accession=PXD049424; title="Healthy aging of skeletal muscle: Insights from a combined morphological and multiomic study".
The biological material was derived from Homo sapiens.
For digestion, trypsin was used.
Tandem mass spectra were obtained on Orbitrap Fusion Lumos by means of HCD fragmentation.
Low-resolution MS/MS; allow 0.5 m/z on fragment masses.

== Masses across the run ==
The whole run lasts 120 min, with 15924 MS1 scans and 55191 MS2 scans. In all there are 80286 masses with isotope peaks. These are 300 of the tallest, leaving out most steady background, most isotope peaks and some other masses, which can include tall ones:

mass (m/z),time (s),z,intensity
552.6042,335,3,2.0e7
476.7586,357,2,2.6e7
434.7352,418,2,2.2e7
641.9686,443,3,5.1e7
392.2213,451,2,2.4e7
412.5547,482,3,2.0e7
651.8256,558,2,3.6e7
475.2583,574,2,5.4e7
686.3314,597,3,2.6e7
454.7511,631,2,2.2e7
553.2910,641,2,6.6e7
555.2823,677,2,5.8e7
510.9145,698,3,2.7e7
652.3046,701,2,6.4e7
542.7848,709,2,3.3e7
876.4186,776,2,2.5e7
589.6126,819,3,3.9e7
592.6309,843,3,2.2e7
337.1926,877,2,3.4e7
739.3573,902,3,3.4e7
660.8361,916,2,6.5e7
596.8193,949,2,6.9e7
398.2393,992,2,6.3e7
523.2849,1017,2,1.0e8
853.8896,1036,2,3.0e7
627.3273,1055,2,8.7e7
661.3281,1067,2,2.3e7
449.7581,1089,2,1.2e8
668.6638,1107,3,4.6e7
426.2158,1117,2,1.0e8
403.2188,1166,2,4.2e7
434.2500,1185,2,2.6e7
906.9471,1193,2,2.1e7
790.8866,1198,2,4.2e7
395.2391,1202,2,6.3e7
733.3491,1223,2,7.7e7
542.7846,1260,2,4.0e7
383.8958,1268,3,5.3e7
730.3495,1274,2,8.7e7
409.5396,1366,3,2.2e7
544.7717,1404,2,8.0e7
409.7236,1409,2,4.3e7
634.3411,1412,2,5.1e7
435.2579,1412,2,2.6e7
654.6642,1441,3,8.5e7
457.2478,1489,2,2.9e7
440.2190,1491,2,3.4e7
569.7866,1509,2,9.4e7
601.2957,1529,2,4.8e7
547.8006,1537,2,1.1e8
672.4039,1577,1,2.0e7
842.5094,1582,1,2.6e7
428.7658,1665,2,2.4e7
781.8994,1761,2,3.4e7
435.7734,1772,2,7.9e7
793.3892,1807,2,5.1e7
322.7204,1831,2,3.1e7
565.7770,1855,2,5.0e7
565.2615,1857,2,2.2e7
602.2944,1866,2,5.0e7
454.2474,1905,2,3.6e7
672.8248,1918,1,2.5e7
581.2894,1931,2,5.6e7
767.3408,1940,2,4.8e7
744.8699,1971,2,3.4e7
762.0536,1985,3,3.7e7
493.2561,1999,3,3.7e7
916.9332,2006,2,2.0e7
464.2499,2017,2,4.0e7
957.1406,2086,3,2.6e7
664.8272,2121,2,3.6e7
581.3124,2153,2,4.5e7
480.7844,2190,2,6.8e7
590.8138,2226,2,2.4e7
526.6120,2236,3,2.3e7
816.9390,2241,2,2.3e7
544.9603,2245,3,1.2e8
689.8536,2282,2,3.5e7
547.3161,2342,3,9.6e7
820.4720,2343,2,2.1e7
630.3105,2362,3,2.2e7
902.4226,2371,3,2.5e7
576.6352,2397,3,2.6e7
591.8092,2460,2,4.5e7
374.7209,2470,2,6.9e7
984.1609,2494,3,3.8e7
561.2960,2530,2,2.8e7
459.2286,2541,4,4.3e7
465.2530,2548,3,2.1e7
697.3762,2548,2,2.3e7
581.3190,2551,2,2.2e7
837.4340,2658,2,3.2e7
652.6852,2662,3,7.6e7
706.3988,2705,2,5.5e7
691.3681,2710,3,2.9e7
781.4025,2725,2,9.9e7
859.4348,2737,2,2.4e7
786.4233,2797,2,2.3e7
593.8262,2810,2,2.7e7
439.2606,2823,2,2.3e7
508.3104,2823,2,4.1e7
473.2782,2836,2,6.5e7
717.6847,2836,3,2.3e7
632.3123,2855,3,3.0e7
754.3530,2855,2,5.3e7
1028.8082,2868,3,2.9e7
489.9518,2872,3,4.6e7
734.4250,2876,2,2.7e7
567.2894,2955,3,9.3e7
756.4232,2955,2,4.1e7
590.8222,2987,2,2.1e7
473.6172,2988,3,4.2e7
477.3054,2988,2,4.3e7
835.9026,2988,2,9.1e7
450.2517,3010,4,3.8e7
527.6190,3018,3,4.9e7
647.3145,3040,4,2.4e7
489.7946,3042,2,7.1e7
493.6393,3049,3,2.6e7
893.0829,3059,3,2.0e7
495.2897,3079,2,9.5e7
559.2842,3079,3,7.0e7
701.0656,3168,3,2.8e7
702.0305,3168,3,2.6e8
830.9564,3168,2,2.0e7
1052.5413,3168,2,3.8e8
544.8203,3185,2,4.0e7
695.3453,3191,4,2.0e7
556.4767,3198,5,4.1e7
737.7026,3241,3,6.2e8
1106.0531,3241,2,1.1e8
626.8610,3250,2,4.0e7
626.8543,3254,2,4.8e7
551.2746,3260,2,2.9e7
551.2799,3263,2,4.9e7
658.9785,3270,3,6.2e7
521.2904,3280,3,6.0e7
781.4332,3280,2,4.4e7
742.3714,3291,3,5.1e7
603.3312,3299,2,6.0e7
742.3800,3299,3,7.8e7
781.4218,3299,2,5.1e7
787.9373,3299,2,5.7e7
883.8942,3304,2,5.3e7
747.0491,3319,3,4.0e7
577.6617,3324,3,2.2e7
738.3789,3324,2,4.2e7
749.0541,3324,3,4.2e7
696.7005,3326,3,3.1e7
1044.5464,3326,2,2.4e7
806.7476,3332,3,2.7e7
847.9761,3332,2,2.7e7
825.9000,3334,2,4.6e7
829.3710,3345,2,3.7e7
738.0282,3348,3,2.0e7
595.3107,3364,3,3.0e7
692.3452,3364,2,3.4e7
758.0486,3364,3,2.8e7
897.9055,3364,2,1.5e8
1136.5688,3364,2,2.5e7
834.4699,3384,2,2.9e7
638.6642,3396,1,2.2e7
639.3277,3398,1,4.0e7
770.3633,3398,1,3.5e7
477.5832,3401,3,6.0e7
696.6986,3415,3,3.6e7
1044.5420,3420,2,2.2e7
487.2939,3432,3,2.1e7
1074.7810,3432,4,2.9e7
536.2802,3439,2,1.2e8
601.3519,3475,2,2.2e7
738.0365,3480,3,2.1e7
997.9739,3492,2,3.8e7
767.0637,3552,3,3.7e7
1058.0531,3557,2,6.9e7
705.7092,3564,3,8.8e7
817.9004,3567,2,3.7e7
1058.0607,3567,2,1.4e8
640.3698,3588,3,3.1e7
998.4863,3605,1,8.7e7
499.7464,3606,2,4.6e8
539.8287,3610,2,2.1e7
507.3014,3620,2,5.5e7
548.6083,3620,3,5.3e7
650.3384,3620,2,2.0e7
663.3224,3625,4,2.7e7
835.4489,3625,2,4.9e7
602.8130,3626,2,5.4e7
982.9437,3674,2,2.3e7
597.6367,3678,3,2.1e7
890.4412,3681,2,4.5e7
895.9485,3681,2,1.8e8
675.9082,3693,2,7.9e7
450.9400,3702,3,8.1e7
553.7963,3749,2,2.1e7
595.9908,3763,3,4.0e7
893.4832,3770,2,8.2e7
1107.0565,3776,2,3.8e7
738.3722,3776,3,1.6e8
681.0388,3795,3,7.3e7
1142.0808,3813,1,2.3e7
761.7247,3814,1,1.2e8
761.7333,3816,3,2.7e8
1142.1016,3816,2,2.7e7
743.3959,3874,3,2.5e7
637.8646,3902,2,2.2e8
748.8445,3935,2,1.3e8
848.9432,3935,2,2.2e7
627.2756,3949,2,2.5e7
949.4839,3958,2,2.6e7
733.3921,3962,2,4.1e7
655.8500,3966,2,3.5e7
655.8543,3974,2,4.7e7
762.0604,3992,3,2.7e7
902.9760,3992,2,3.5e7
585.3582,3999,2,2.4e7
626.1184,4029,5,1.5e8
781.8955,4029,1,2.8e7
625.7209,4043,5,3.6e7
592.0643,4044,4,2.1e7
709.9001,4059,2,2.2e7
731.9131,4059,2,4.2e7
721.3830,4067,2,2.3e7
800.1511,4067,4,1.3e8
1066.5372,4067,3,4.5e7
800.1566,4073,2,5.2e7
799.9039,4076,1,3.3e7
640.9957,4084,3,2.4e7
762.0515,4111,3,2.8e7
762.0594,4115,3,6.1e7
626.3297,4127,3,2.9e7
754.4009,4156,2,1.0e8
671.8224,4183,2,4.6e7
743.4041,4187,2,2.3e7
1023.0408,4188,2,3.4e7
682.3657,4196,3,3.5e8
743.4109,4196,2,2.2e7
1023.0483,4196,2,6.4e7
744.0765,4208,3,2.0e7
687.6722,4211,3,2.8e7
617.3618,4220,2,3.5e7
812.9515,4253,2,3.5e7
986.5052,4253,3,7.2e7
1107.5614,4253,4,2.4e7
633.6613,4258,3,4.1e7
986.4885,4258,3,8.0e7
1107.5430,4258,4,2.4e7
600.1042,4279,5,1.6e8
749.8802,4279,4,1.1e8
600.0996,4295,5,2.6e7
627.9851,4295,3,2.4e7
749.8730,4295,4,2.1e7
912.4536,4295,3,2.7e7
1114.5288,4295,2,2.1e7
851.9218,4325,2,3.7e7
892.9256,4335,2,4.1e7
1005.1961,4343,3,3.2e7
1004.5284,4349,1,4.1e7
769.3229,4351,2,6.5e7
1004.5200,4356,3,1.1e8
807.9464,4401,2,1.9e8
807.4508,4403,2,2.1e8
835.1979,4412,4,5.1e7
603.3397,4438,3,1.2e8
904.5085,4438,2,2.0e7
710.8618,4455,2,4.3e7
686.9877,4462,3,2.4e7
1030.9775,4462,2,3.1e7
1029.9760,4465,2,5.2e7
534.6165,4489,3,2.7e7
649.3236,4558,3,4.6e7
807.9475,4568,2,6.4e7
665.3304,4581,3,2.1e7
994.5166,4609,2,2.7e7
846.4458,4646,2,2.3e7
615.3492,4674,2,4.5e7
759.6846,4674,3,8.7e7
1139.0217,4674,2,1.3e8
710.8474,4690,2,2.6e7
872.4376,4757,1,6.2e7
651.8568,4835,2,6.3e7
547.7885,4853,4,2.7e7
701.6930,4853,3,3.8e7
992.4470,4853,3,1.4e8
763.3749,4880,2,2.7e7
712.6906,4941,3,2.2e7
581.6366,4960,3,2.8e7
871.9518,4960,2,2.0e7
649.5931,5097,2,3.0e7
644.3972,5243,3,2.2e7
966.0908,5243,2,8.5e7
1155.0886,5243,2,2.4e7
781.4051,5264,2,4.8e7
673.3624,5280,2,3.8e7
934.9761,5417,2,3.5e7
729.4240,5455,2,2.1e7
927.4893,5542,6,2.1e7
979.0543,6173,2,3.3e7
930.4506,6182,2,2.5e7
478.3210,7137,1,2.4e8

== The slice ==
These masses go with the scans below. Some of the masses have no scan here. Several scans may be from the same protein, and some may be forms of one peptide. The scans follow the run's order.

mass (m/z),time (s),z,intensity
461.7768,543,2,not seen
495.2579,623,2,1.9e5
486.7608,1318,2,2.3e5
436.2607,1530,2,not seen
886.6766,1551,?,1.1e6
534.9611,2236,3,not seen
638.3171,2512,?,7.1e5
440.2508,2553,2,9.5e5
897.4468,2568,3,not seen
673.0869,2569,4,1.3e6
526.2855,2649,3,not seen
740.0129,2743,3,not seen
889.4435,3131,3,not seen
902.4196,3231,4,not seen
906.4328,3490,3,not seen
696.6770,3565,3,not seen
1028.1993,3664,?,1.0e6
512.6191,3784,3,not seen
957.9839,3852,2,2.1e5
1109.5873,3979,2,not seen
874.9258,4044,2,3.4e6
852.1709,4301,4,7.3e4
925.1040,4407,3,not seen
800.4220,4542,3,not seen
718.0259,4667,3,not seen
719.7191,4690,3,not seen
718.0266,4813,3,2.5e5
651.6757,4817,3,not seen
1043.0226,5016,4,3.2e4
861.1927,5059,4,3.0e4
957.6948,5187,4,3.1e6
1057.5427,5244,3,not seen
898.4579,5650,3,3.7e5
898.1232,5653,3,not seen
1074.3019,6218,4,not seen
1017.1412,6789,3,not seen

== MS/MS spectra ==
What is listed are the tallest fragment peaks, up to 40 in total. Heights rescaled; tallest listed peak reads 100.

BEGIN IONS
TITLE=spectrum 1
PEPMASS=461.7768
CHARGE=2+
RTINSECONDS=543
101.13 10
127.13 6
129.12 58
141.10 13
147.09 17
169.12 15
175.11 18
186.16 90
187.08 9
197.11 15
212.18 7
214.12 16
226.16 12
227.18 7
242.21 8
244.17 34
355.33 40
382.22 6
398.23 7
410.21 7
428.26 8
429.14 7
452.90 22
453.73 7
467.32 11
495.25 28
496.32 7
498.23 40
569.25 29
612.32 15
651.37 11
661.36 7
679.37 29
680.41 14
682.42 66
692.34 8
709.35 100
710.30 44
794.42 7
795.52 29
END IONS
Likeliest peptide: RGPAIPSPK 99%
From: Nascent polypeptide-associated complex subunit alpha, muscle-specific form (NACA, E9PAV3)
Peak identities:
129.12 a1
147.09 y1
186.16 a2
197.11 b2-17
214.12 b2
226.16 y2-18
244.17 y2
355.33 y7^2
382.22 b4
410.21 y4-18
428.26 y4
452.90 p-18^2
467.32 a5
495.25 b5
496.32 b5 M+1
612.32 y6
651.37 a7
661.36 b7-18
679.37 b7
680.41 b7 M+1
692.34 y7-17
709.35 y7
710.30 y7 M+1

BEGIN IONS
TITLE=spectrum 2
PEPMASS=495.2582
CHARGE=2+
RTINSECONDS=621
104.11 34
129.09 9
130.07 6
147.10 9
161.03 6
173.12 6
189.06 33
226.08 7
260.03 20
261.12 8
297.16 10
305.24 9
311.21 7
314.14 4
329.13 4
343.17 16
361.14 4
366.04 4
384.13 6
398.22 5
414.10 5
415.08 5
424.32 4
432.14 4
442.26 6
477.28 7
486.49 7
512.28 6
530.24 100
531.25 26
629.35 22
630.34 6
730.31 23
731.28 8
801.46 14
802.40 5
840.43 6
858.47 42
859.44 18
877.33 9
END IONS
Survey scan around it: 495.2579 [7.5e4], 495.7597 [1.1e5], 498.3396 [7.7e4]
Likeliest peptide: MGATVPQASK 99%
From: Nascent polypeptide-associated complex subunit alpha, muscle-specific form (NACA, E9PAV3)
Peak identities:
129.09 y1-18
147.10 y1
161.03 a2
189.06 b2
260.03 b3
305.24 y3
343.17 b4-18
361.14 b4
432.14 a5
442.26 b5-18
512.28 y5-18
530.24 y5
531.25 y5 M+1
629.35 y6
630.34 y6 M+1
730.31 y7
731.28 y7 M+1
801.46 y8
802.40 y8 M+1
840.43 y9-18
858.47 y9
859.44 y9 M+1

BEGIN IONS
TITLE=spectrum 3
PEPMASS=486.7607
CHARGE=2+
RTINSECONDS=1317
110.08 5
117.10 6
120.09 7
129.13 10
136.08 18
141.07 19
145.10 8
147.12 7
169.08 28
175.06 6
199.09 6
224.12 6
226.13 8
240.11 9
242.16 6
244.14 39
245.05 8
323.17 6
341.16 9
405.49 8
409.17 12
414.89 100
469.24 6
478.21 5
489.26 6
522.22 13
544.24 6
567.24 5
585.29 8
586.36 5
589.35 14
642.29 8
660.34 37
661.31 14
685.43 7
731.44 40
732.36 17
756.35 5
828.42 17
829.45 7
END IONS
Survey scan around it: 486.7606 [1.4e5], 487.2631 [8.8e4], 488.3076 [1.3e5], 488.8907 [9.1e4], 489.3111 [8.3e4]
Likeliest peptide: GSPAATPFPK 99%
From: Nascent polypeptide-associated complex subunit alpha, muscle-specific form (NACA, E9PAV3)
Peak identities:
117.10 a2
120.09 Imm-F
129.13 y1-18
145.10 b2
147.12 y1
224.12 b3-18
226.13 y2-18
242.16 b3
244.14 y2
414.89 y8^2
589.35 y5
642.29 y6-18
660.34 y6
661.31 y6 M+1
731.44 y7
732.36 y7 M+1
828.42 y8
829.45 y8 M+1

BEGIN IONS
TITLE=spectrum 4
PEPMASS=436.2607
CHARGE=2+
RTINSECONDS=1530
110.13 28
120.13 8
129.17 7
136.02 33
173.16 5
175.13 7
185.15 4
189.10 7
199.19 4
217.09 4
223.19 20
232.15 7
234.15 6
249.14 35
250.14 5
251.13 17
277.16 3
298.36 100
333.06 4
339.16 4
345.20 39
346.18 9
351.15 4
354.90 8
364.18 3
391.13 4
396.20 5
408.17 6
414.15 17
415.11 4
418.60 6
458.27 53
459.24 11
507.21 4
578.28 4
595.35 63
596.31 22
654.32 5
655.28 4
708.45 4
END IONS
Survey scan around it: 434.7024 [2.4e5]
Likeliest peptide: YIHILGR 99%
From: Protein-arginine deiminase type-2 (PADI2, Q9Y2J8)
Peak identities:
110.13 Imm-H
175.13 y1
232.15 y2
249.14 a2
277.16 b2
298.36 y5^2
345.20 y3
354.90 y6^2
396.20 b3-18
414.15 b3
415.11 b3 M+1
458.27 y4
459.24 y4 M+1
578.28 y5-17
595.35 y5
596.31 y5 M+1
708.45 y6

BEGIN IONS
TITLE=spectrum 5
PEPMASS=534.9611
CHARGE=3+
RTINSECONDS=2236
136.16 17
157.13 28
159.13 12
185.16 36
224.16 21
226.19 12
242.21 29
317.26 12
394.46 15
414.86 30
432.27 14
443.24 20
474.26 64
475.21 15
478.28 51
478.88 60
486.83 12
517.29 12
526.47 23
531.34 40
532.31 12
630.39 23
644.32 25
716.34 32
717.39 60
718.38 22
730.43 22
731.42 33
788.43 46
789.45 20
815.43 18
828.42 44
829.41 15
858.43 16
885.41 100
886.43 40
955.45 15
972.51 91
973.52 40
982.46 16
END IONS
Likeliest peptide: AKDAVSSGVASVVDVAK 90%
From: Perilipin-4 (PLIN4, Q96Q06)
Peak identities:
159.13 y3^2
317.26 y3
432.27 y4
478.28 b11-18^2
531.34 y5
532.31 y5 M+1
630.39 y6
644.32 b14^2
716.34 b8
717.39 y7
718.38 y7 M+1
788.43 y8
789.45 y8 M+1
815.43 b9
955.45 b11-18

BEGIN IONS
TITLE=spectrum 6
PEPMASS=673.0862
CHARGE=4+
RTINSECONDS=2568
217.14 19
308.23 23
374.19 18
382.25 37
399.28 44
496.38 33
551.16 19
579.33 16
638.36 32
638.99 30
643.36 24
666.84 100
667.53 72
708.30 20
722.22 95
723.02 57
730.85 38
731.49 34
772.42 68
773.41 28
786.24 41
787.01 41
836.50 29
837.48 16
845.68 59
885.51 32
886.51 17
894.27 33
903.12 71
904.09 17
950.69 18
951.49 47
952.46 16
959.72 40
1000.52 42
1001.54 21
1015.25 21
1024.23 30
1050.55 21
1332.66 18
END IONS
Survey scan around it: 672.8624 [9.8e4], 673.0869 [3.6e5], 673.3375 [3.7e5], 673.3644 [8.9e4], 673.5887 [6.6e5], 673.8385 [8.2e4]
Likeliest peptide: KVGNPFELDTQQGPQVDKEQFER 99%
From: Aldehyde dehydrogenase X, mitochondrial (ALDH1B1, P30837)
Peak identities:
382.25 b4-17
399.28 b4
496.38 b5
551.16 b10^2
579.33 y4
638.36 y10^2
643.36 b6
666.84 y11^2
708.30 y5
730.85 y12^2
772.42 b7
773.41 b7 M+1
836.50 y6
837.48 y6 M+1
845.68 y14^2
885.51 b8
886.51 b8 M+1
903.12 y15^2
950.69 y16-18^2
951.49 y7
952.46 y7 M+1
959.72 y16^2
1000.52 b9
1001.54 b9 M+1
1015.25 y17-18^2
1024.23 y17^2
1050.55 y8
1332.66 y11

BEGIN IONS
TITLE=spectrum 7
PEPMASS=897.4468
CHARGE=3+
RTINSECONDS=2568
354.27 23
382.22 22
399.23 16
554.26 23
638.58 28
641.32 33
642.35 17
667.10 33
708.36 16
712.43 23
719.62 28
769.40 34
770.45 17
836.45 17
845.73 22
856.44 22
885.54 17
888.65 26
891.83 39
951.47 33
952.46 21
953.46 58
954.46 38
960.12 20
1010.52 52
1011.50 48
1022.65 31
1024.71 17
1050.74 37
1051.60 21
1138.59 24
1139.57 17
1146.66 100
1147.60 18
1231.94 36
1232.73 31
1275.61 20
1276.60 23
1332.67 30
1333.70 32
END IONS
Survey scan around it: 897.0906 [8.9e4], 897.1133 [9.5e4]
Likeliest peptide: KVGNPFELDTQQGPQ[Deamidated]VDKEQFER 25%; or KVGNPFELDTQQGPQVDKEQFER picked at isotope +1 25%; or KVGNPFELDTQQ[Deamidated]GPQVDKEQFER 20%; or KVGNPFELDTQ[Deamidated]QGPQVDKEQFER 15%
From: Aldehyde dehydrogenase X, mitochondrial (ALDH1B1, P30837)
Peak identities for the leading candidate:
382.22 b4-17
399.23 b4
667.10 y11^2
708.36 y5
836.45 y6
845.73 y14^2
885.54 b8
891.83 p-18^3
951.47 y7
952.46 y7 M+1
960.12 y16^2
1024.71 y17^2
1050.74 y8
1051.60 y8 M+1
1146.66 y19^2
1231.94 y21^2
1276.60 y10
1333.70 y11

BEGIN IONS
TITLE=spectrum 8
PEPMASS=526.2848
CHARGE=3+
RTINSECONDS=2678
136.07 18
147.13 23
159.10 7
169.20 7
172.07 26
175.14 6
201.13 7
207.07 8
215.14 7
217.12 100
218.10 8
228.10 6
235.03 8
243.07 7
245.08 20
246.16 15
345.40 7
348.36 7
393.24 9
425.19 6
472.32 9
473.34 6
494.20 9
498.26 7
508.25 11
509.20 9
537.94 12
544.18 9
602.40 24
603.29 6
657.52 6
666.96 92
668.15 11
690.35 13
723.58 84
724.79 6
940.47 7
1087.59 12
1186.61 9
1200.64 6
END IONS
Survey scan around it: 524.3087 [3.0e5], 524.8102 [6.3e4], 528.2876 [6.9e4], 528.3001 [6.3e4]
Likeliest peptide: MLEEERVPVTFVK 99%
From: Leiomodin-3 (LMOD3, Q0VAK6)
Peak identities:
147.13 y1
217.12 a2
245.08 b2
246.16 y2
393.24 y3
494.20 y4
537.94 y9^2
602.40 y10^2
657.52 b11-18^2
666.96 y11^2
690.35 y6
723.58 y12^2
1186.61 y10-17

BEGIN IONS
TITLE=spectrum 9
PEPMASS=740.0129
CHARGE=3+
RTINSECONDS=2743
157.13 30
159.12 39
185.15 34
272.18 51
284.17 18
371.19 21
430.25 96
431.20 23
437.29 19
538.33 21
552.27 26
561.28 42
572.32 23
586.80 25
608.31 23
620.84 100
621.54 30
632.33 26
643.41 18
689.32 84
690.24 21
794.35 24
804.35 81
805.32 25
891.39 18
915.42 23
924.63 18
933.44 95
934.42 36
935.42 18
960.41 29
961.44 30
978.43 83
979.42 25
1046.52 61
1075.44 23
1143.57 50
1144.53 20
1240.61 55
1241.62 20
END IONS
Likeliest peptide: SPWSNKYDPPLEDGAMPSAR 99%
From: Isoform 2 of F-actin-capping protein subunit beta (CAPZB, P47756-1) (or a close relative)
Peak identities:
157.13 a2 or y1-18
159.12 Imm-W
185.15 b2
371.19 b3
430.25 y4
431.20 y4 M+1
538.33 b9^2
561.28 y5
572.32 b5 or y11^2
586.80 b10^2
620.84 y12^2
632.33 y6
643.41 b11^2
689.32 y7
690.24 y7 M+1
794.35 b14^2
804.35 y8
805.32 y8 M+1
915.42 y9-18 or y17-18^2
924.63 y17^2
933.44 y9
934.42 y9 M+1
960.41 b8-18
961.44 b8-17
978.43 b8
979.42 b8 M+1
1046.52 y10
1075.44 b9
1143.57 y11
1144.53 y11 M+1
1240.61 y12
1241.62 y12 M+1

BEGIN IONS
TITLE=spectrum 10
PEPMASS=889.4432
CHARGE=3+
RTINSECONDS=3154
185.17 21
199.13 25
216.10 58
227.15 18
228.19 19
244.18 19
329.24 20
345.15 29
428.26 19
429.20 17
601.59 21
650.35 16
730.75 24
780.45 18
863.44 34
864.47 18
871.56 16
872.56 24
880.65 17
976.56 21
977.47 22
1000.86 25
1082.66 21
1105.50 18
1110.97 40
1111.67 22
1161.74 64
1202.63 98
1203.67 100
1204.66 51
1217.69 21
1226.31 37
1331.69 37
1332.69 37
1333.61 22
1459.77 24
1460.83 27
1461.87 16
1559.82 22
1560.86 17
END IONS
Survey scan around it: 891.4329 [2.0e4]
Likeliest peptide: TNETGYQEAIVKEPEINTTLQ[Deamidated]MR 25%; or TNETGYQEAIVKEPEIN[Deamidated]TTLQMR 20%; or TNETGYQ[Deamidated]EAIVKEPEINTTLQMR 15%
The peaks do not settle the modification site.
From: Calcium uptake protein 2, mitochondrial (MICU2, Q8IYU8), if the peptide is right
Peak identities for the leading candidate:
199.13 b2-17
216.10 b2
345.15 b3
428.26 b4-18
730.75 y12^2
780.45 y13^2
863.44 y15-18^2
864.47 y7
872.56 y15^2
977.47 y8
1082.66 y18^2
1110.97 y19^2
1161.74 y20^2
1203.67 y10
1204.66 y10 M+1
1226.31 y21^2
1332.69 y11
1333.61 y11 M+1
1460.83 y12
1461.87 y12 M+1
1559.82 y13

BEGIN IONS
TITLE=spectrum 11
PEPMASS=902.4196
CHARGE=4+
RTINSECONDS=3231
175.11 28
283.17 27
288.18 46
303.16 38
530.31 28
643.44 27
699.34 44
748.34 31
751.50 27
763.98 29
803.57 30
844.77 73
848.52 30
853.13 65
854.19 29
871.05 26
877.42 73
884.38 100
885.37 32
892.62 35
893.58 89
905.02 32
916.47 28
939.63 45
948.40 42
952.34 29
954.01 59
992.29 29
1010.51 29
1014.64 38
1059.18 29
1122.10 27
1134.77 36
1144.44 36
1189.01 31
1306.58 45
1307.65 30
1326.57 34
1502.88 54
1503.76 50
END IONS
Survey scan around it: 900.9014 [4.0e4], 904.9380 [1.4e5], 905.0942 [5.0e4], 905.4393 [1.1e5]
Likeliest peptide: SGSGTMNLGGSLTRQ[Deamidated]MEKDETVSDC[Carbamidomethyl]SPHIANIGR 40%; or SGSGTMN[Deamidated]LGGSLTRQMEKDETVSDC[Carbamidomethyl]SPHIANIGR 35%; or SGSGTMNLGGSLTRQMEKDETVSDC[Carbamidomethyl]SPHIANIGR picked at isotope +1 10%
Either deamidation, or the instrument picked a heavier isotope.
From: Isoform 2 of F-actin-capping protein subunit beta (CAPZB, P47756-1) (or a close relative)
Peak identities for the leading candidate:
175.11 y1
530.31 y5
643.44 y6
748.34 b8
763.98 y14^2
877.42 y8
954.01 y26^3
1014.64 y18^2
1144.44 y20^2
1326.57 y12

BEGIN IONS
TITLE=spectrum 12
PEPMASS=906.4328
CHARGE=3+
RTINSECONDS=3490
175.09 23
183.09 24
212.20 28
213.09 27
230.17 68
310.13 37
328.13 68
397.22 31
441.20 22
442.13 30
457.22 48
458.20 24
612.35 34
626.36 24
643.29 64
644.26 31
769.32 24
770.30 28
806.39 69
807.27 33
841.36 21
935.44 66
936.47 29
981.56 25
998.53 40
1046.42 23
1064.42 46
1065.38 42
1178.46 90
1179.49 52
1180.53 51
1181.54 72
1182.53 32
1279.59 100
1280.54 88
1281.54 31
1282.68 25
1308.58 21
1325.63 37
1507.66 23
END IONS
Likeliest peptide: TKPIWTR[Deamidated]NPDDITNEEYGEFYK 85%; or TKPIWTRN[Deamidated]PDDITNEEYGEFYK 15%
The peaks do not settle the modification site.
From: Heat shock protein HSP 90-alpha (HSP90AA1, P07900)
Peak identities for the leading candidate:
212.20 b2-18
230.17 b2
310.13 y2
457.22 y3
626.36 b5
643.29 y5
644.26 y5 M+1
770.30 b13^2
806.39 y6
807.27 y6 M+1
935.44 y7
936.47 y7 M+1
981.56 b8-17
998.53 b8
1046.42 y17^2 or y8-18
1064.42 y8
1178.46 y9
1179.49 y9 M+1
1279.59 y10
1280.54 y10 M+1
1308.58 y21^2
1325.63 b11
1507.66 y12

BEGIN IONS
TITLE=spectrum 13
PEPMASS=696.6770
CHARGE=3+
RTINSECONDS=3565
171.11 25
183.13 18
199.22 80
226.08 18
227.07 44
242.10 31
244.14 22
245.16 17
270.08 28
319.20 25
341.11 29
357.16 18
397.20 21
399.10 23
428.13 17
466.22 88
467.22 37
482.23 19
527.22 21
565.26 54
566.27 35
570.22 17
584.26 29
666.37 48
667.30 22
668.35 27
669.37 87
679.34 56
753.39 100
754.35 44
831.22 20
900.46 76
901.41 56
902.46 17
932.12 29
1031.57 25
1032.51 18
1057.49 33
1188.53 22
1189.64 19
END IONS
Likeliest peptide: ILSQKNEN[Deamidated]EMFSTVFSGR 40%; or ILSQKN[Deamidated]ENEMFSTVFSGR 35%; or ILSQ[Deamidated]KNENEMFSTVFSGR 20%
The peaks do not settle the modification site.
From: V-type proton ATPase 116 kDa subunit a 1 (ATP6V0A1, Q93050)
Peak identities for the leading candidate:
199.22 a2
227.07 b2
319.20 y3
466.22 y4
467.22 y4 M+1
565.26 y5
570.22 b5
666.37 y6
667.30 y6 M+1
668.35 b11^2
753.39 y7
754.35 y7 M+1
900.46 y8
901.41 y8 M+1
1031.57 y9
1032.51 y9 M+1
1057.49 b9
1188.53 b10
1189.64 b10 M+1

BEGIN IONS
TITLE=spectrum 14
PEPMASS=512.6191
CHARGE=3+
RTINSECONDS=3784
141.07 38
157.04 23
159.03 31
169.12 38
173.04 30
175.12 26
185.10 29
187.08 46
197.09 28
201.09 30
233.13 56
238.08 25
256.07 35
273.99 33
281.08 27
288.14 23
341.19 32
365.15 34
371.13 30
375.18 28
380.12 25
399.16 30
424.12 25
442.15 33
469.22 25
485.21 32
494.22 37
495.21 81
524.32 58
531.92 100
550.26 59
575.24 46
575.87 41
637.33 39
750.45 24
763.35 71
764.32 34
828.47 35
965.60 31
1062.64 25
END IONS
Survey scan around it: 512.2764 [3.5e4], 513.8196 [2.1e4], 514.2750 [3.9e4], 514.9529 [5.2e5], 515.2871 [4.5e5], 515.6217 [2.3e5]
Likeliest peptide: ADSLSPSQLLHVLR 90%
From: Leucine-rich repeat-containing protein 14B (LRRC14B, A6NHZ5)
Peak identities:
157.04 y1-18
159.03 a2
175.12 y1
187.08 b2
256.07 b3-18
273.99 b3
288.14 y2
524.32 y4
531.92 y9^2
575.24 y10^2 or b11^2
637.33 y5
750.45 y6
965.60 y8
1062.64 y9

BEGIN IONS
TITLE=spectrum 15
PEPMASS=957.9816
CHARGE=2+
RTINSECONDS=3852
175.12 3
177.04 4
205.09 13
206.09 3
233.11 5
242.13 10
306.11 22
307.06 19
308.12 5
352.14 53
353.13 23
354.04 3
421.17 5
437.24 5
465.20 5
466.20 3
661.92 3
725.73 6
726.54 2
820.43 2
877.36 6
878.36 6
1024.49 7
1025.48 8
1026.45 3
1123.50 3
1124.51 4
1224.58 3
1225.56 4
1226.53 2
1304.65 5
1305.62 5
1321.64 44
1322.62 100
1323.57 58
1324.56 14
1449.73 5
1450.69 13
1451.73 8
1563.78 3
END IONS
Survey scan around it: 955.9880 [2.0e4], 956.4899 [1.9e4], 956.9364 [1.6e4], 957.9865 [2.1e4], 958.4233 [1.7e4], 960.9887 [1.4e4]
Likeliest peptide: GFFIKPTVFGGVQ[Deamidated]DDMR 40%; or GFFIKPTVFGGVQDDMR picked at isotope +1 25%
Either deamidation, or the instrument picked a heavier isotope.
From: Aldehyde dehydrogenase X, mitochondrial (ALDH1B1, P30837), if the peptide is right
Peak identities for the leading candidate:
175.12 y1
177.04 a2
205.09 b2
306.11 y2
352.14 b3
421.17 y3
437.24 a4
465.20 b4
661.92 y12^2
878.36 y8
1025.48 y9
1026.45 y9 M+1
1124.51 y10
1225.56 y11
1226.53 y11 M+1
1304.65 y12-18
1305.62 y12-17
1322.62 y12
1323.57 y12 M+1
1450.69 y13
1451.73 y13 M+1
1563.78 y14

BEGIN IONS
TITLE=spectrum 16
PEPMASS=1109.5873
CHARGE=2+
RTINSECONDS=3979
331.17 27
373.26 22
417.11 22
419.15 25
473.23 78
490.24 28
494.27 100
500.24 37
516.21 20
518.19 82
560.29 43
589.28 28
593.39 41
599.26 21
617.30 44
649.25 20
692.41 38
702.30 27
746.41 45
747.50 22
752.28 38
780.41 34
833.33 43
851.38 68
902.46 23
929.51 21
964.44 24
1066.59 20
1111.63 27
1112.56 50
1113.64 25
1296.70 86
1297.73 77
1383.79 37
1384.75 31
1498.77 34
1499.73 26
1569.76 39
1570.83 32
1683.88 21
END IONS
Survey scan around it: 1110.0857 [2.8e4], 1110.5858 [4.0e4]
Likeliest peptide: GTLTYLADSPSPLGVSVSPQTK 90%
From: Nascent polypeptide-associated complex subunit alpha, muscle-specific form (NACA, E9PAV3)
Peak identities:
373.26 b4
473.23 y4
518.19 b5-18
560.29 y5
649.25 b6
692.41 y14^2 or a7
702.30 b7-18
746.41 y7
747.50 y7 M+1
902.46 y9
1112.56 y11
1113.64 y11 M+1
1296.70 y13
1297.73 y13 M+1
1383.79 y14
1384.75 y14 M+1
1498.77 y15
1499.73 y15 M+1
1569.76 y16
1570.83 y16 M+1

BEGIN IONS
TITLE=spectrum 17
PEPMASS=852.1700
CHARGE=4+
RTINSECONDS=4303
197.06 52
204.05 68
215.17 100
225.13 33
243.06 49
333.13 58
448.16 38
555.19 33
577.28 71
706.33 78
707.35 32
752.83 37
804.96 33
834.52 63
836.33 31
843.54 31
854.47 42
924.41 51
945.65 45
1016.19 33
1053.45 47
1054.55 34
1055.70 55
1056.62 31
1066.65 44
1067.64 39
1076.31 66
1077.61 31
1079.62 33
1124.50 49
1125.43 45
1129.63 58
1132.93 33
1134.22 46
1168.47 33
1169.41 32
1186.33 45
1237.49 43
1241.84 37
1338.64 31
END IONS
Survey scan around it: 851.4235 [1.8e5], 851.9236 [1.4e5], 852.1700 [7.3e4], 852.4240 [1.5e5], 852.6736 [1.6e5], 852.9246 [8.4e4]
Likeliest peptide: ELENSPDIHIVQAGNLHSLTIAEAFEEDTGR 99%
From: Myopalladin (MYPN, Q86TC9)
Peak identities:
215.17 a2
243.06 b2
333.13 y3
448.16 y4
577.28 y5
706.33 y6
707.35 y6 M+1
924.41 y8
1016.19 y19^2
1053.45 y9
1054.55 y9 M+1
1124.50 y10
1129.63 y21^2
1186.33 y22^2
1237.49 y11
1241.84 b23^2
1338.64 y12

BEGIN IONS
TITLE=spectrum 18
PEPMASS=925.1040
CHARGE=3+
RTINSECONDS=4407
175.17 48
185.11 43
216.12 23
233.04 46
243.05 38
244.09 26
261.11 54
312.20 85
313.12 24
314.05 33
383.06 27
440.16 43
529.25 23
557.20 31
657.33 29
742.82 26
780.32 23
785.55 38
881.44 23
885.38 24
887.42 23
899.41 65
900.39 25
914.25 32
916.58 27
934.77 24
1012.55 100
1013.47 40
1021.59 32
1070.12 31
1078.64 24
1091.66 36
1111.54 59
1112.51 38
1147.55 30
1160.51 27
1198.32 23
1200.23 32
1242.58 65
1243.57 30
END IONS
Likeliest peptide: EMASGVNTR[Deamidated]IDDLQMVLNQTEDHR 50%; or EMASGVNTRIDDLQ[Deamidated]MVLNQTEDHR 25%
The peaks do not settle the modification site.
From: V-type proton ATPase 116 kDa subunit a 1 (ATP6V0A1, Q93050), if the peptide is right
Peak identities for the leading candidate:
175.17 y1
233.04 a2
261.11 b2
312.20 y2
657.33 y5
742.82 y12^2
785.55 y6
881.44 b16^2 or y7-18
899.41 y7
900.39 y7 M+1
914.25 y15^2
1012.55 y8
1013.47 y8 M+1
1111.54 y9
1112.51 y9 M+1
1242.58 y10
1243.57 y10 M+1

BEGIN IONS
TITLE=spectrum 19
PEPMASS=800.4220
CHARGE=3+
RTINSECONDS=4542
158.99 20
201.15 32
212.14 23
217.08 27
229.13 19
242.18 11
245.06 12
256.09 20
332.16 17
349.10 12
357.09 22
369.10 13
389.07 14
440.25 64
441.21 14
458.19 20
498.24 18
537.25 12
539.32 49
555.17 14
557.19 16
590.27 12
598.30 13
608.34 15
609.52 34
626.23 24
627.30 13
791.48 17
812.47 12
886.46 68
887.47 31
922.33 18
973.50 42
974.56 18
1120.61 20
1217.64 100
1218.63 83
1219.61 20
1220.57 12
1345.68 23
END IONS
Likeliest peptide: DLQTVPASLEGAPFSPAQAGLTTK 99%
From: Nascent polypeptide-associated complex subunit alpha, muscle-specific form (NACA, E9PAV3)
Peak identities:
201.15 a2
229.13 b2
332.16 y3-17
349.10 y3
357.09 b3
440.25 b4-18
458.19 b4
539.32 b5-18
557.19 b5
590.27 y6
609.52 y12^2
812.47 b8
886.46 y9
887.47 y9 M+1
922.33 y19^2
973.50 y10
974.56 y10 M+1
1120.61 y11
1217.64 y12
1218.63 y12 M+1
1345.68 y14

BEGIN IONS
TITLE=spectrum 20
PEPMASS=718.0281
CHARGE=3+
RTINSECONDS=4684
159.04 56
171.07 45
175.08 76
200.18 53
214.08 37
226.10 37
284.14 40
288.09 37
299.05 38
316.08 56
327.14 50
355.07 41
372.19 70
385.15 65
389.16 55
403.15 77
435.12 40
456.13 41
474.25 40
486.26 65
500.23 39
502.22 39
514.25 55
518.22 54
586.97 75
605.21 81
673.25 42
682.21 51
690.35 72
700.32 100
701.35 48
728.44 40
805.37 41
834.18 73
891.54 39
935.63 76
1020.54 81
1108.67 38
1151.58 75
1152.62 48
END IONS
Likeliest peptide: GIIW[Oxidation]GEDTLMEYLENPKK 85%
From: Cytochrome c (CYCS, P99999)
Peak identities:
171.07 b2
284.14 b3
372.19 y3
456.13 y11^3
486.26 y4 or b4
728.44 y6
805.37 y13^2
834.18 y14^2 or b14^2
891.54 y7
1020.54 y8
1151.58 y9
1152.62 y9 M+1

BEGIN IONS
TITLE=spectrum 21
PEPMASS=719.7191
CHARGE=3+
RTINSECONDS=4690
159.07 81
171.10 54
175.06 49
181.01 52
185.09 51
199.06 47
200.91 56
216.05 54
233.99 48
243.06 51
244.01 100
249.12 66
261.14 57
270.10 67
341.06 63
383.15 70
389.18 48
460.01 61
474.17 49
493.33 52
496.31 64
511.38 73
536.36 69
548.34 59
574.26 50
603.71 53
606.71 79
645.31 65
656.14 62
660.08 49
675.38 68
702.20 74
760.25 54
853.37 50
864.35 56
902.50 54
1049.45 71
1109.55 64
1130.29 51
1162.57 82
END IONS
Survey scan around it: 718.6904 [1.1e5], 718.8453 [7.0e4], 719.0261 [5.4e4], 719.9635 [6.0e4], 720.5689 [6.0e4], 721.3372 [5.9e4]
Likeliest peptide: AVVILVTDVSVDSVDAAADAAR 90%
From: von Willebrand factor (VWF, P04275)
Peak identities:
171.10 b2
175.06 y1
270.10 b3
383.15 b4
496.31 b5
574.26 y6
606.71 b12^2
645.31 y7
760.25 y8

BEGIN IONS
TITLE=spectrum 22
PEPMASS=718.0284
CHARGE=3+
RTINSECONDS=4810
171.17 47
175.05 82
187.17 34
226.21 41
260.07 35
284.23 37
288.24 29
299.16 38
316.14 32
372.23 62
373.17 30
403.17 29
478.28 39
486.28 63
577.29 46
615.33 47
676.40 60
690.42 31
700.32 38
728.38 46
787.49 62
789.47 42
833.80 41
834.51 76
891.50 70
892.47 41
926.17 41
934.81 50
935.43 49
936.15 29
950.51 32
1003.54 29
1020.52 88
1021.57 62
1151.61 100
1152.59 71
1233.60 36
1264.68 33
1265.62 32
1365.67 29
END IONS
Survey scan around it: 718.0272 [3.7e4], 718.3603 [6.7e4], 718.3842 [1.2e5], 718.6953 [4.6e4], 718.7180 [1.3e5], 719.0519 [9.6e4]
The same precursor as scan 20, but 2 min later. Shared peaks include that scan's b2, b3, y3, y6, y7, y8 and y9.
Likeliest peptide: GIIW[Oxidation]GEDTLMEYLENPKK 75%
From: Cytochrome c (CYCS, P99999), if the peptide is right
Peak identities:
171.17 b2
284.23 b3
372.23 y3
486.28 y4 or b4
615.33 y5
728.38 y6
787.49 b7
833.80 y14^2 or b14^2
891.50 y7
892.47 y7 M+1
934.81 y15^2
1003.54 b17^2 or y8-17
1020.52 y8
1021.57 y8 M+1
1151.61 y9
1152.59 y9 M+1
1264.68 y10
1265.62 y10 M+1
1365.67 y11

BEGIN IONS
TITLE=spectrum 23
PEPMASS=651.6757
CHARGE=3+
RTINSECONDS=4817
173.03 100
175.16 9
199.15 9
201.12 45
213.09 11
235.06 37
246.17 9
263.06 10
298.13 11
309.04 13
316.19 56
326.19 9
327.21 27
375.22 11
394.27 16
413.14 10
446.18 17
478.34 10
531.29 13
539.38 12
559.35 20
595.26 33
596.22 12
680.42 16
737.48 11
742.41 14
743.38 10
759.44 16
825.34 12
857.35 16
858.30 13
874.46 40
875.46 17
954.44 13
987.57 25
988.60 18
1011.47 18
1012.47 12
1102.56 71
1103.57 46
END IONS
Likeliest peptide: DFPVKELLGPDFGYVTR 99%
From: Protein-arginine deiminase type-2 (PADI2, Q9Y2J8)
Peak identities:
175.16 y1
235.06 a2
263.06 b2
298.13 y5^2
375.22 y3
595.26 y5
596.22 y5 M+1
742.41 y6
857.35 y7
954.44 y8
1011.47 y9
1012.47 y9 M+1

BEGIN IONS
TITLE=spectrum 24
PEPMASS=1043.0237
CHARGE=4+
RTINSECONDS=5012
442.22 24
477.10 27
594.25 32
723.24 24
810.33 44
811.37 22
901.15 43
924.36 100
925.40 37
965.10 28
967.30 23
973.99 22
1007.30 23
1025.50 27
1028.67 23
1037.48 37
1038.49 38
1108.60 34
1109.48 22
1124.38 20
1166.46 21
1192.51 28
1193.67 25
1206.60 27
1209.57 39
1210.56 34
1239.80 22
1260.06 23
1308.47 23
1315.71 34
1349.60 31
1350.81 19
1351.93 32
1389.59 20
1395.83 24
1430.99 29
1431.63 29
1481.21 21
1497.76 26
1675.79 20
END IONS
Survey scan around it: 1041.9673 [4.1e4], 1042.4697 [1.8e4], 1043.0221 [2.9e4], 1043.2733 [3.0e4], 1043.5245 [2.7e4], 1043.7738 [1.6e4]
Likeliest peptide: AALPSHVVTMLDN[Deamidated]FP[Oxidation]TNLHPMSQLSAAVTALNSESNFAR 35%; or AALPSHVVTMLDNFPTNLHPM[Oxidation]SQLSAAVTALNSESNFAR picked at isotope +1 20%; or AALPSHVVTMLDN[Deamidated]FPTNLHPM[Oxidation]SQLSAAVTALNSESNFAR 10%; or AALPSHVVTMLDN[Deamidated]FPTNLHP[Oxidation]MSQLSAAVTALNSESNFAR 5%
From: Citrate synthase, mitochondrial (CS, O75390), if the peptide is right
Peak identities for the leading candidate:
594.25 y5
723.24 y6
810.33 y7
811.37 y7 M+1
924.36 y8
925.40 y8 M+1
1037.48 y9
1108.60 y10
1109.48 y10 M+1
1209.57 y11
1210.56 y11 M+1
1260.06 b23^2
1395.83 b26^2
1430.99 b27^2
1481.21 b28^2
1497.76 b14

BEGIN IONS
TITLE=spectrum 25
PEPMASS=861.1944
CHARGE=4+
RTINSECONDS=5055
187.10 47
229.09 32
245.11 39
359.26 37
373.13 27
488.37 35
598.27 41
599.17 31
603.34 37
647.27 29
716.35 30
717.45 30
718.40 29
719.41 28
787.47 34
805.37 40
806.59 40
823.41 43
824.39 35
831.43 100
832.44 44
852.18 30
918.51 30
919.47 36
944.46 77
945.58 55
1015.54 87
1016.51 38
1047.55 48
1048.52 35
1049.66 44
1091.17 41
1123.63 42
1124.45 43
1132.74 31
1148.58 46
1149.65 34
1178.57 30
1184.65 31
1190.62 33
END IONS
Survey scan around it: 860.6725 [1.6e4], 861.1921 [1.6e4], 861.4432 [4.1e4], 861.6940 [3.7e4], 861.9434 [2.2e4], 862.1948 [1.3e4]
Likeliest peptide: DRVYLASLETLDNGKPFQESYALDLDEVIK 99%
From: Aldehyde dehydrogenase X, mitochondrial (ALDH1B1, P30837)
Peak identities:
359.26 y3
488.37 y4
603.34 y5
647.27 b5
716.35 y6
805.37 b7
831.43 y7
832.44 y7 M+1
918.51 b8
944.46 y8
945.58 y8 M+1
1015.54 y9
1016.51 y9 M+1
1047.55 b9
1048.52 b9 M+1
1091.17 y19^2
1132.74 b20^2
1148.58 b10
1149.65 b10 M+1
1178.57 y10

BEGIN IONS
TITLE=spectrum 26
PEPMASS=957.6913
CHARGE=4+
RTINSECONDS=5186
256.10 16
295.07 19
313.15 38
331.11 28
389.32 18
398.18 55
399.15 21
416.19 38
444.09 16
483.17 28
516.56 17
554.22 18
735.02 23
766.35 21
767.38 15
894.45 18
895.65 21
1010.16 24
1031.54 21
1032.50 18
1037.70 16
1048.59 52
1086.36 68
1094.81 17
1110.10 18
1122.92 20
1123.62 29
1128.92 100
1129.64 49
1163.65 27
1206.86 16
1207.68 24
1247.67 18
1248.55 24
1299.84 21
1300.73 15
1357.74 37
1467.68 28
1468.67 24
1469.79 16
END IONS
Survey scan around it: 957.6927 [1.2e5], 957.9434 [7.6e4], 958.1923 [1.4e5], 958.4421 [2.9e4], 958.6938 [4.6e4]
Likeliest peptide: EGSGIGAIDSNLDWSHNFTNMLGYTDHQ[Deamidated]FTELTR 35%; or EGSGIGAIDSNLDWSHNFTNMLGYTDHQFTELTR picked at isotope +1 35%; or EGSGIGAIDSNLDWSHN[Deamidated]FTNMLGYTDHQFTELTR 15%; or EGSGIGAIDSNLDWSHNFTN[Deamidated]MLGYTDHQFTELTR 5%
From: Citrate synthase, mitochondrial (CS, O75390)
Peak identities for the leading candidate:
256.10 b3-18
313.15 b4-18
331.11 b4
389.32 y3
416.19 a5
444.09 b5 or b10^2
483.17 b6-18
554.22 b7-18
735.02 y12^2
766.35 y6
1010.16 y25^3
1032.50 y8
1048.59 y26^3
1086.36 y27^3
1094.81 y18^2
1110.10 y28^3
1128.92 y29^3
1163.65 y19^2
1206.86 y20^2
1248.55 y10
1357.74 y22^2
1468.67 y12
1469.79 y12 M+1

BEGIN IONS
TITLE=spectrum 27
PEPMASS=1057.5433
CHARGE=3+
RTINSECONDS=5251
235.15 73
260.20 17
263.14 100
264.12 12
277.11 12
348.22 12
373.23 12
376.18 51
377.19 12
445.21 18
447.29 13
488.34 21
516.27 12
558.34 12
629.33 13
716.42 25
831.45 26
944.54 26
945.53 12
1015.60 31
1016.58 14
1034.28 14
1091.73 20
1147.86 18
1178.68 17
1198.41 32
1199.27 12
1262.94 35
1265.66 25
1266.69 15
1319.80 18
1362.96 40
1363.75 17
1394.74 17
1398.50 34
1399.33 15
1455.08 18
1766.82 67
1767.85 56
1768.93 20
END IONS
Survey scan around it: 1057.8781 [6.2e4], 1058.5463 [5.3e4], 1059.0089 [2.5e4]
Against scan 25, this peptide measures about 271.14 Da lighter. Recurring here: that scan's y4, y6, y7, y8, y9 and y10. Shifted by that mass: that scan's b5 to 376.18 (b3 here).
Likeliest peptide: VYLASLETLDNGKPFQESYALDLDEVIK 99%
From: Aldehyde dehydrogenase X, mitochondrial (ALDH1B1, P30837)
Peak identities:
235.15 a2
260.20 y2
263.14 b2
348.22 a3
376.18 b3
377.19 b3 M+1
447.29 b4
488.34 y4
516.27 b5-18
629.33 b6-18
716.42 y6
831.45 y7
944.54 y8
945.53 y8 M+1
1015.60 y9
1016.58 y9 M+1
1147.86 y20^2
1178.68 y10
1198.41 y21^2
1262.94 y22^2
1265.66 y11
1266.69 y11 M+1
1362.96 y24^2
1394.74 y12
1398.50 y25^2
1455.08 y26^2
1766.82 y15
1767.85 y15 M+1

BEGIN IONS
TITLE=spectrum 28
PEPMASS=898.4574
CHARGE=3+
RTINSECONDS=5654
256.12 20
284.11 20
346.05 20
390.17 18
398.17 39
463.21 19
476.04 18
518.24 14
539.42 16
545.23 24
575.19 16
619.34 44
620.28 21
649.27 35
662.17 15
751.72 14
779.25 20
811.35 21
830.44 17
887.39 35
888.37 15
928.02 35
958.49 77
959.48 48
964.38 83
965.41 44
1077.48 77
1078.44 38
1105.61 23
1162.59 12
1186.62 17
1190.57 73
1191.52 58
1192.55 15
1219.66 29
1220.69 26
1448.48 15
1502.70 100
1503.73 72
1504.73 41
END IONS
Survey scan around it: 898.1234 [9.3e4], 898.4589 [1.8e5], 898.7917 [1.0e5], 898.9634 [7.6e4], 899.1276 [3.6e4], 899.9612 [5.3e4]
Likeliest peptide: HEPVGVC[Carbamidomethyl]GQIIPWNFPLVMQGWK picked at isotope +1 90%
From: Aldehyde dehydrogenase X, mitochondrial (ALDH1B1, P30837)
Peak identities:
346.05 b3-18
390.17 y3
463.21 b4
518.24 y4
539.42 b10^2
619.34 b6
620.28 b6 M+1
649.27 y5
751.72 y12^2
779.25 b7
958.49 y8
959.48 y8 M+1
964.38 b9
965.41 b9 M+1
1077.48 b10
1078.44 b10 M+1
1105.61 y9
1162.59 a11
1190.57 b11
1191.52 b11 M+1
1219.66 y10
1220.69 y10 M+1
1502.70 y12
1503.73 y12 M+1

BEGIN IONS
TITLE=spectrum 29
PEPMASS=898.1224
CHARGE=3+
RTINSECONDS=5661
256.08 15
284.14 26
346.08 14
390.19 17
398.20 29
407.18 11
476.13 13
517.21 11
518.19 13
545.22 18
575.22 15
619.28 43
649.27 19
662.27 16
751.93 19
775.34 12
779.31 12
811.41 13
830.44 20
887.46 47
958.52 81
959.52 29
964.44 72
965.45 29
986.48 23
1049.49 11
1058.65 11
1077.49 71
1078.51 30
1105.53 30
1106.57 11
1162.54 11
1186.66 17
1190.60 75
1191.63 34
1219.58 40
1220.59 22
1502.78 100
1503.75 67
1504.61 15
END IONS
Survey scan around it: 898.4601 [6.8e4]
Likeliest peptide: HEPVGVC[Carbamidomethyl]GQIIPWNFPLVMQGWK 99%
From: Aldehyde dehydrogenase X, mitochondrial (ALDH1B1, P30837)
Peak identities:
346.08 b3-18
390.19 y3
518.19 y4
619.28 b6
649.27 y5
751.93 y12^2
779.31 b7
958.52 y8
959.52 y8 M+1
964.44 b9
965.45 b9 M+1
1049.49 a10
1077.49 b10
1078.51 b10 M+1
1105.53 y9
1106.57 y9 M+1
1190.60 b11
1191.63 b11 M+1
1219.58 y10
1220.59 y10 M+1
1502.78 y12
1503.75 y12 M+1

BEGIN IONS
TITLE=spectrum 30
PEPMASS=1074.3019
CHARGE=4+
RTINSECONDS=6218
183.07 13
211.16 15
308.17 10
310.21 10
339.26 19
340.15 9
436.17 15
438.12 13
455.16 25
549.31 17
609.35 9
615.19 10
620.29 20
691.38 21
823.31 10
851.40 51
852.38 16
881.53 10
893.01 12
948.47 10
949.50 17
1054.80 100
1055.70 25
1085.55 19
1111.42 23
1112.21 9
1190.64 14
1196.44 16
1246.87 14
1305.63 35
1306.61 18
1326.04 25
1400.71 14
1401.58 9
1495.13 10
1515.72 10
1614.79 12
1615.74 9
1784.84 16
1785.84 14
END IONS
Likeliest peptide: GHLQIAAC[Carbamidomethyl]PNQDPLQGTTGLIPLLGIDVWEHAYYLQYK picked at isotope +1 85%
From: Superoxide dismutase [Mn], mitochondrial (SOD2, P04179)
Peak identities:
308.17 b3
310.21 y2
436.17 b4
438.12 y3
549.31 b5
620.29 b6
691.38 b7
851.40 b8
852.38 b8 M+1
893.01 y14^2
948.47 y7 or b9
949.50 y15^2
1054.80 y17^2
1085.55 y8
1111.42 y18^2
1190.64 b11
1196.44 y20^2
1246.87 y21^2
1305.63 b12
1306.61 b12 M+1
1326.04 y23^2
1400.71 y10
1401.58 y10 M+1
1495.13 y26^2
1515.72 b14
1614.79 y12
1615.74 y12 M+1
1784.84 y14
1785.84 y14 M+1

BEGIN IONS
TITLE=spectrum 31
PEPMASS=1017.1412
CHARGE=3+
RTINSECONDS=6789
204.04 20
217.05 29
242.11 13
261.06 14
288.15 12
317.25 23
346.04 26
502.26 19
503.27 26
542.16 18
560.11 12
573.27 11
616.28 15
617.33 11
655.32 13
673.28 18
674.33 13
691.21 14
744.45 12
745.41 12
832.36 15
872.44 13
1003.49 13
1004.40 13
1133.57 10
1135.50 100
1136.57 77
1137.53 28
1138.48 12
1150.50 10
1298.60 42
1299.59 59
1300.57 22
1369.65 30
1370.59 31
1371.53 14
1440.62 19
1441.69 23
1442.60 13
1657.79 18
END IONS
Likeliest peptide: SEEMTLAQLFLQSEAAYCCVSELGELGK 99%
From: V-type proton ATPase 116 kDa subunit a 1 (ATP6V0A1, Q93050)
Peak identities:
204.04 y2
217.05 b2
317.25 y3
346.04 b3
502.26 b9^2
503.27 y5
560.11 b5-18
616.28 y6
673.28 b6-18
691.21 b6
745.41 y7
832.36 y8
1003.49 b9
1135.50 y21-18^2
1150.50 b10
1300.57 y12
1371.53 y13

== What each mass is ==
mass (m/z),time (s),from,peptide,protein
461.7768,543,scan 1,RGPAIPSPK,NACA
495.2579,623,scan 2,MGATVPQASK,NACA
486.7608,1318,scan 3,GSPAATPFPK,NACA
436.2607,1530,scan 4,YIHILGR,PADI2
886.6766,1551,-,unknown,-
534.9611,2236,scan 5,AKDAVSSGVASVVDVAK,PLIN4
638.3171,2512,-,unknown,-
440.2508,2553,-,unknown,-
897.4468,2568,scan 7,KVGNPFELDTQQGPQ[Deamidated]VDKEQFER (modification uncertain),ALDH1B1
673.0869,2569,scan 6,KVGNPFELDTQQGPQVDKEQFER,ALDH1B1
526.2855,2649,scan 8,MLEEERVPVTFVK,LMOD3
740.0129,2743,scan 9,SPWSNKYDPPLEDGAMPSAR,CAPZB (or a close relative)
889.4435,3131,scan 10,TNETGYQEAIVKEPEINTTLQ[Deamidated]MR (only a guess),"MICU2, if the peptide is right"
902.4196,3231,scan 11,SGSGTMNLGGSLTRQ[Deamidated]MEKDETVSDC[Carbamidomethyl]SPHIANIGR (uncertain),CAPZB (or a close relative)
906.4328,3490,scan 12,TKPIWTR[Deamidated]NPDDITNEEYGEFYK (site uncertain),HSP90AA1
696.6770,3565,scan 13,ILSQKNEN[Deamidated]EMFSTVFSGR (site uncertain),ATP6V0A1
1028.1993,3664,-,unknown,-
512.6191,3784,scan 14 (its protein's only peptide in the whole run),ADSLSPSQLLHVLR,LRRC14B (rests on one peptide)
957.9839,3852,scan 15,GFFIKPTVFGGVQ[Deamidated]DDMR (only a guess),"ALDH1B1, if the peptide is right"
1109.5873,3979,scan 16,GTLTYLADSPSPLGVSVSPQTK,NACA
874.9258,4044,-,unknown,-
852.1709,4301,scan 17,ELENSPDIHIVQAGNLHSLTIAEAFEEDTGR,MYPN
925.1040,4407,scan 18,EMASGVNTR[Deamidated]IDDLQMVLNQTEDHR (uncertain),"ATP6V0A1, if the peptide is right"
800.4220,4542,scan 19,DLQTVPASLEGAPFSPAQAGLTTK,NACA
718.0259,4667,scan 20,GIIW[Oxidation]GEDTLMEYLENPKK,CYCS
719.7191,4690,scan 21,AVVILVTDVSVDSVDAAADAAR,VWF
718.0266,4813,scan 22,GIIW[Oxidation]GEDTLMEYLENPKK (uncertain),"CYCS, if the peptide is right"
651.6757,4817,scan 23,DFPVKELLGPDFGYVTR,PADI2
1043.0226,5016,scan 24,AALPSHVVTMLDN[Deamidated]FP[Oxidation]TNLHPMSQLSAAVTALNSESNFAR (only a guess),"CS, if the peptide is right"
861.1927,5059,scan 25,DRVYLASLETLDNGKPFQESYALDLDEVIK,ALDH1B1
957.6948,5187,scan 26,EGSGIGAIDSNLDWSHNFTNMLGYTDHQ[Deamidated]FTELTR (modification uncertain),CS
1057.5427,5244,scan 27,VYLASLETLDNGKPFQESYALDLDEVIK,ALDH1B1
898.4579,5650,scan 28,HEPVGVC[Carbamidomethyl]GQIIPWNFPLVMQGWK picked at isotope +1,ALDH1B1
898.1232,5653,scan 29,HEPVGVC[Carbamidomethyl]GQIIPWNFPLVMQGWK,ALDH1B1
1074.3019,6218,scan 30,GHLQIAAC[Carbamidomethyl]PNQDPLQGTTGLIPLLGIDVWEHAYYLQYK picked at isotope +1,SOD2
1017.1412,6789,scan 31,SEEMTLAQLFLQSEAAYCCVSELGELGK,ATP6V0A1

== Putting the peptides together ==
- Scans 1, 2, 3, 16 and 19: 5 peptides of Nascent polypeptide-associated complex subunit alpha, muscle-specific form (NACA, E9PAV3). These scans cover residues 531-554, 785-806, 1021-1030, 1391-1399 and 1661-1670 of its 2078 residues.
- Scans 4 and 23: 2 peptides of Protein-arginine deiminase type-2 (PADI2, Q9Y2J8). These scans cover residues 226-232 and 379-395 of its 665 residues.
- Scans 6, 7, 25, 27, 28 and 29: 4 peptides of Aldehyde dehydrogenase X, mitochondrial (ALDH1B1, P30837). These scans cover residues 115-144, 173-195 and 347-369 of its 517 residues. Scan 15 may belong here too.
- Scans 9 and 11: 2 peptides of Isoform 2 of F-actin-capping protein subunit beta (CAPZB, P47756-1). These scans cover residues 73-92 and 182-215 of its 277 residues. Each could also come from a close relative.
- Scans 13 and 31: 2 peptides of V-type proton ATPase 116 kDa subunit a 1 (ATP6V0A1, Q93050). These scans cover residues 7-34 and 430-447 of its 837 residues. Scan 18 may belong here too.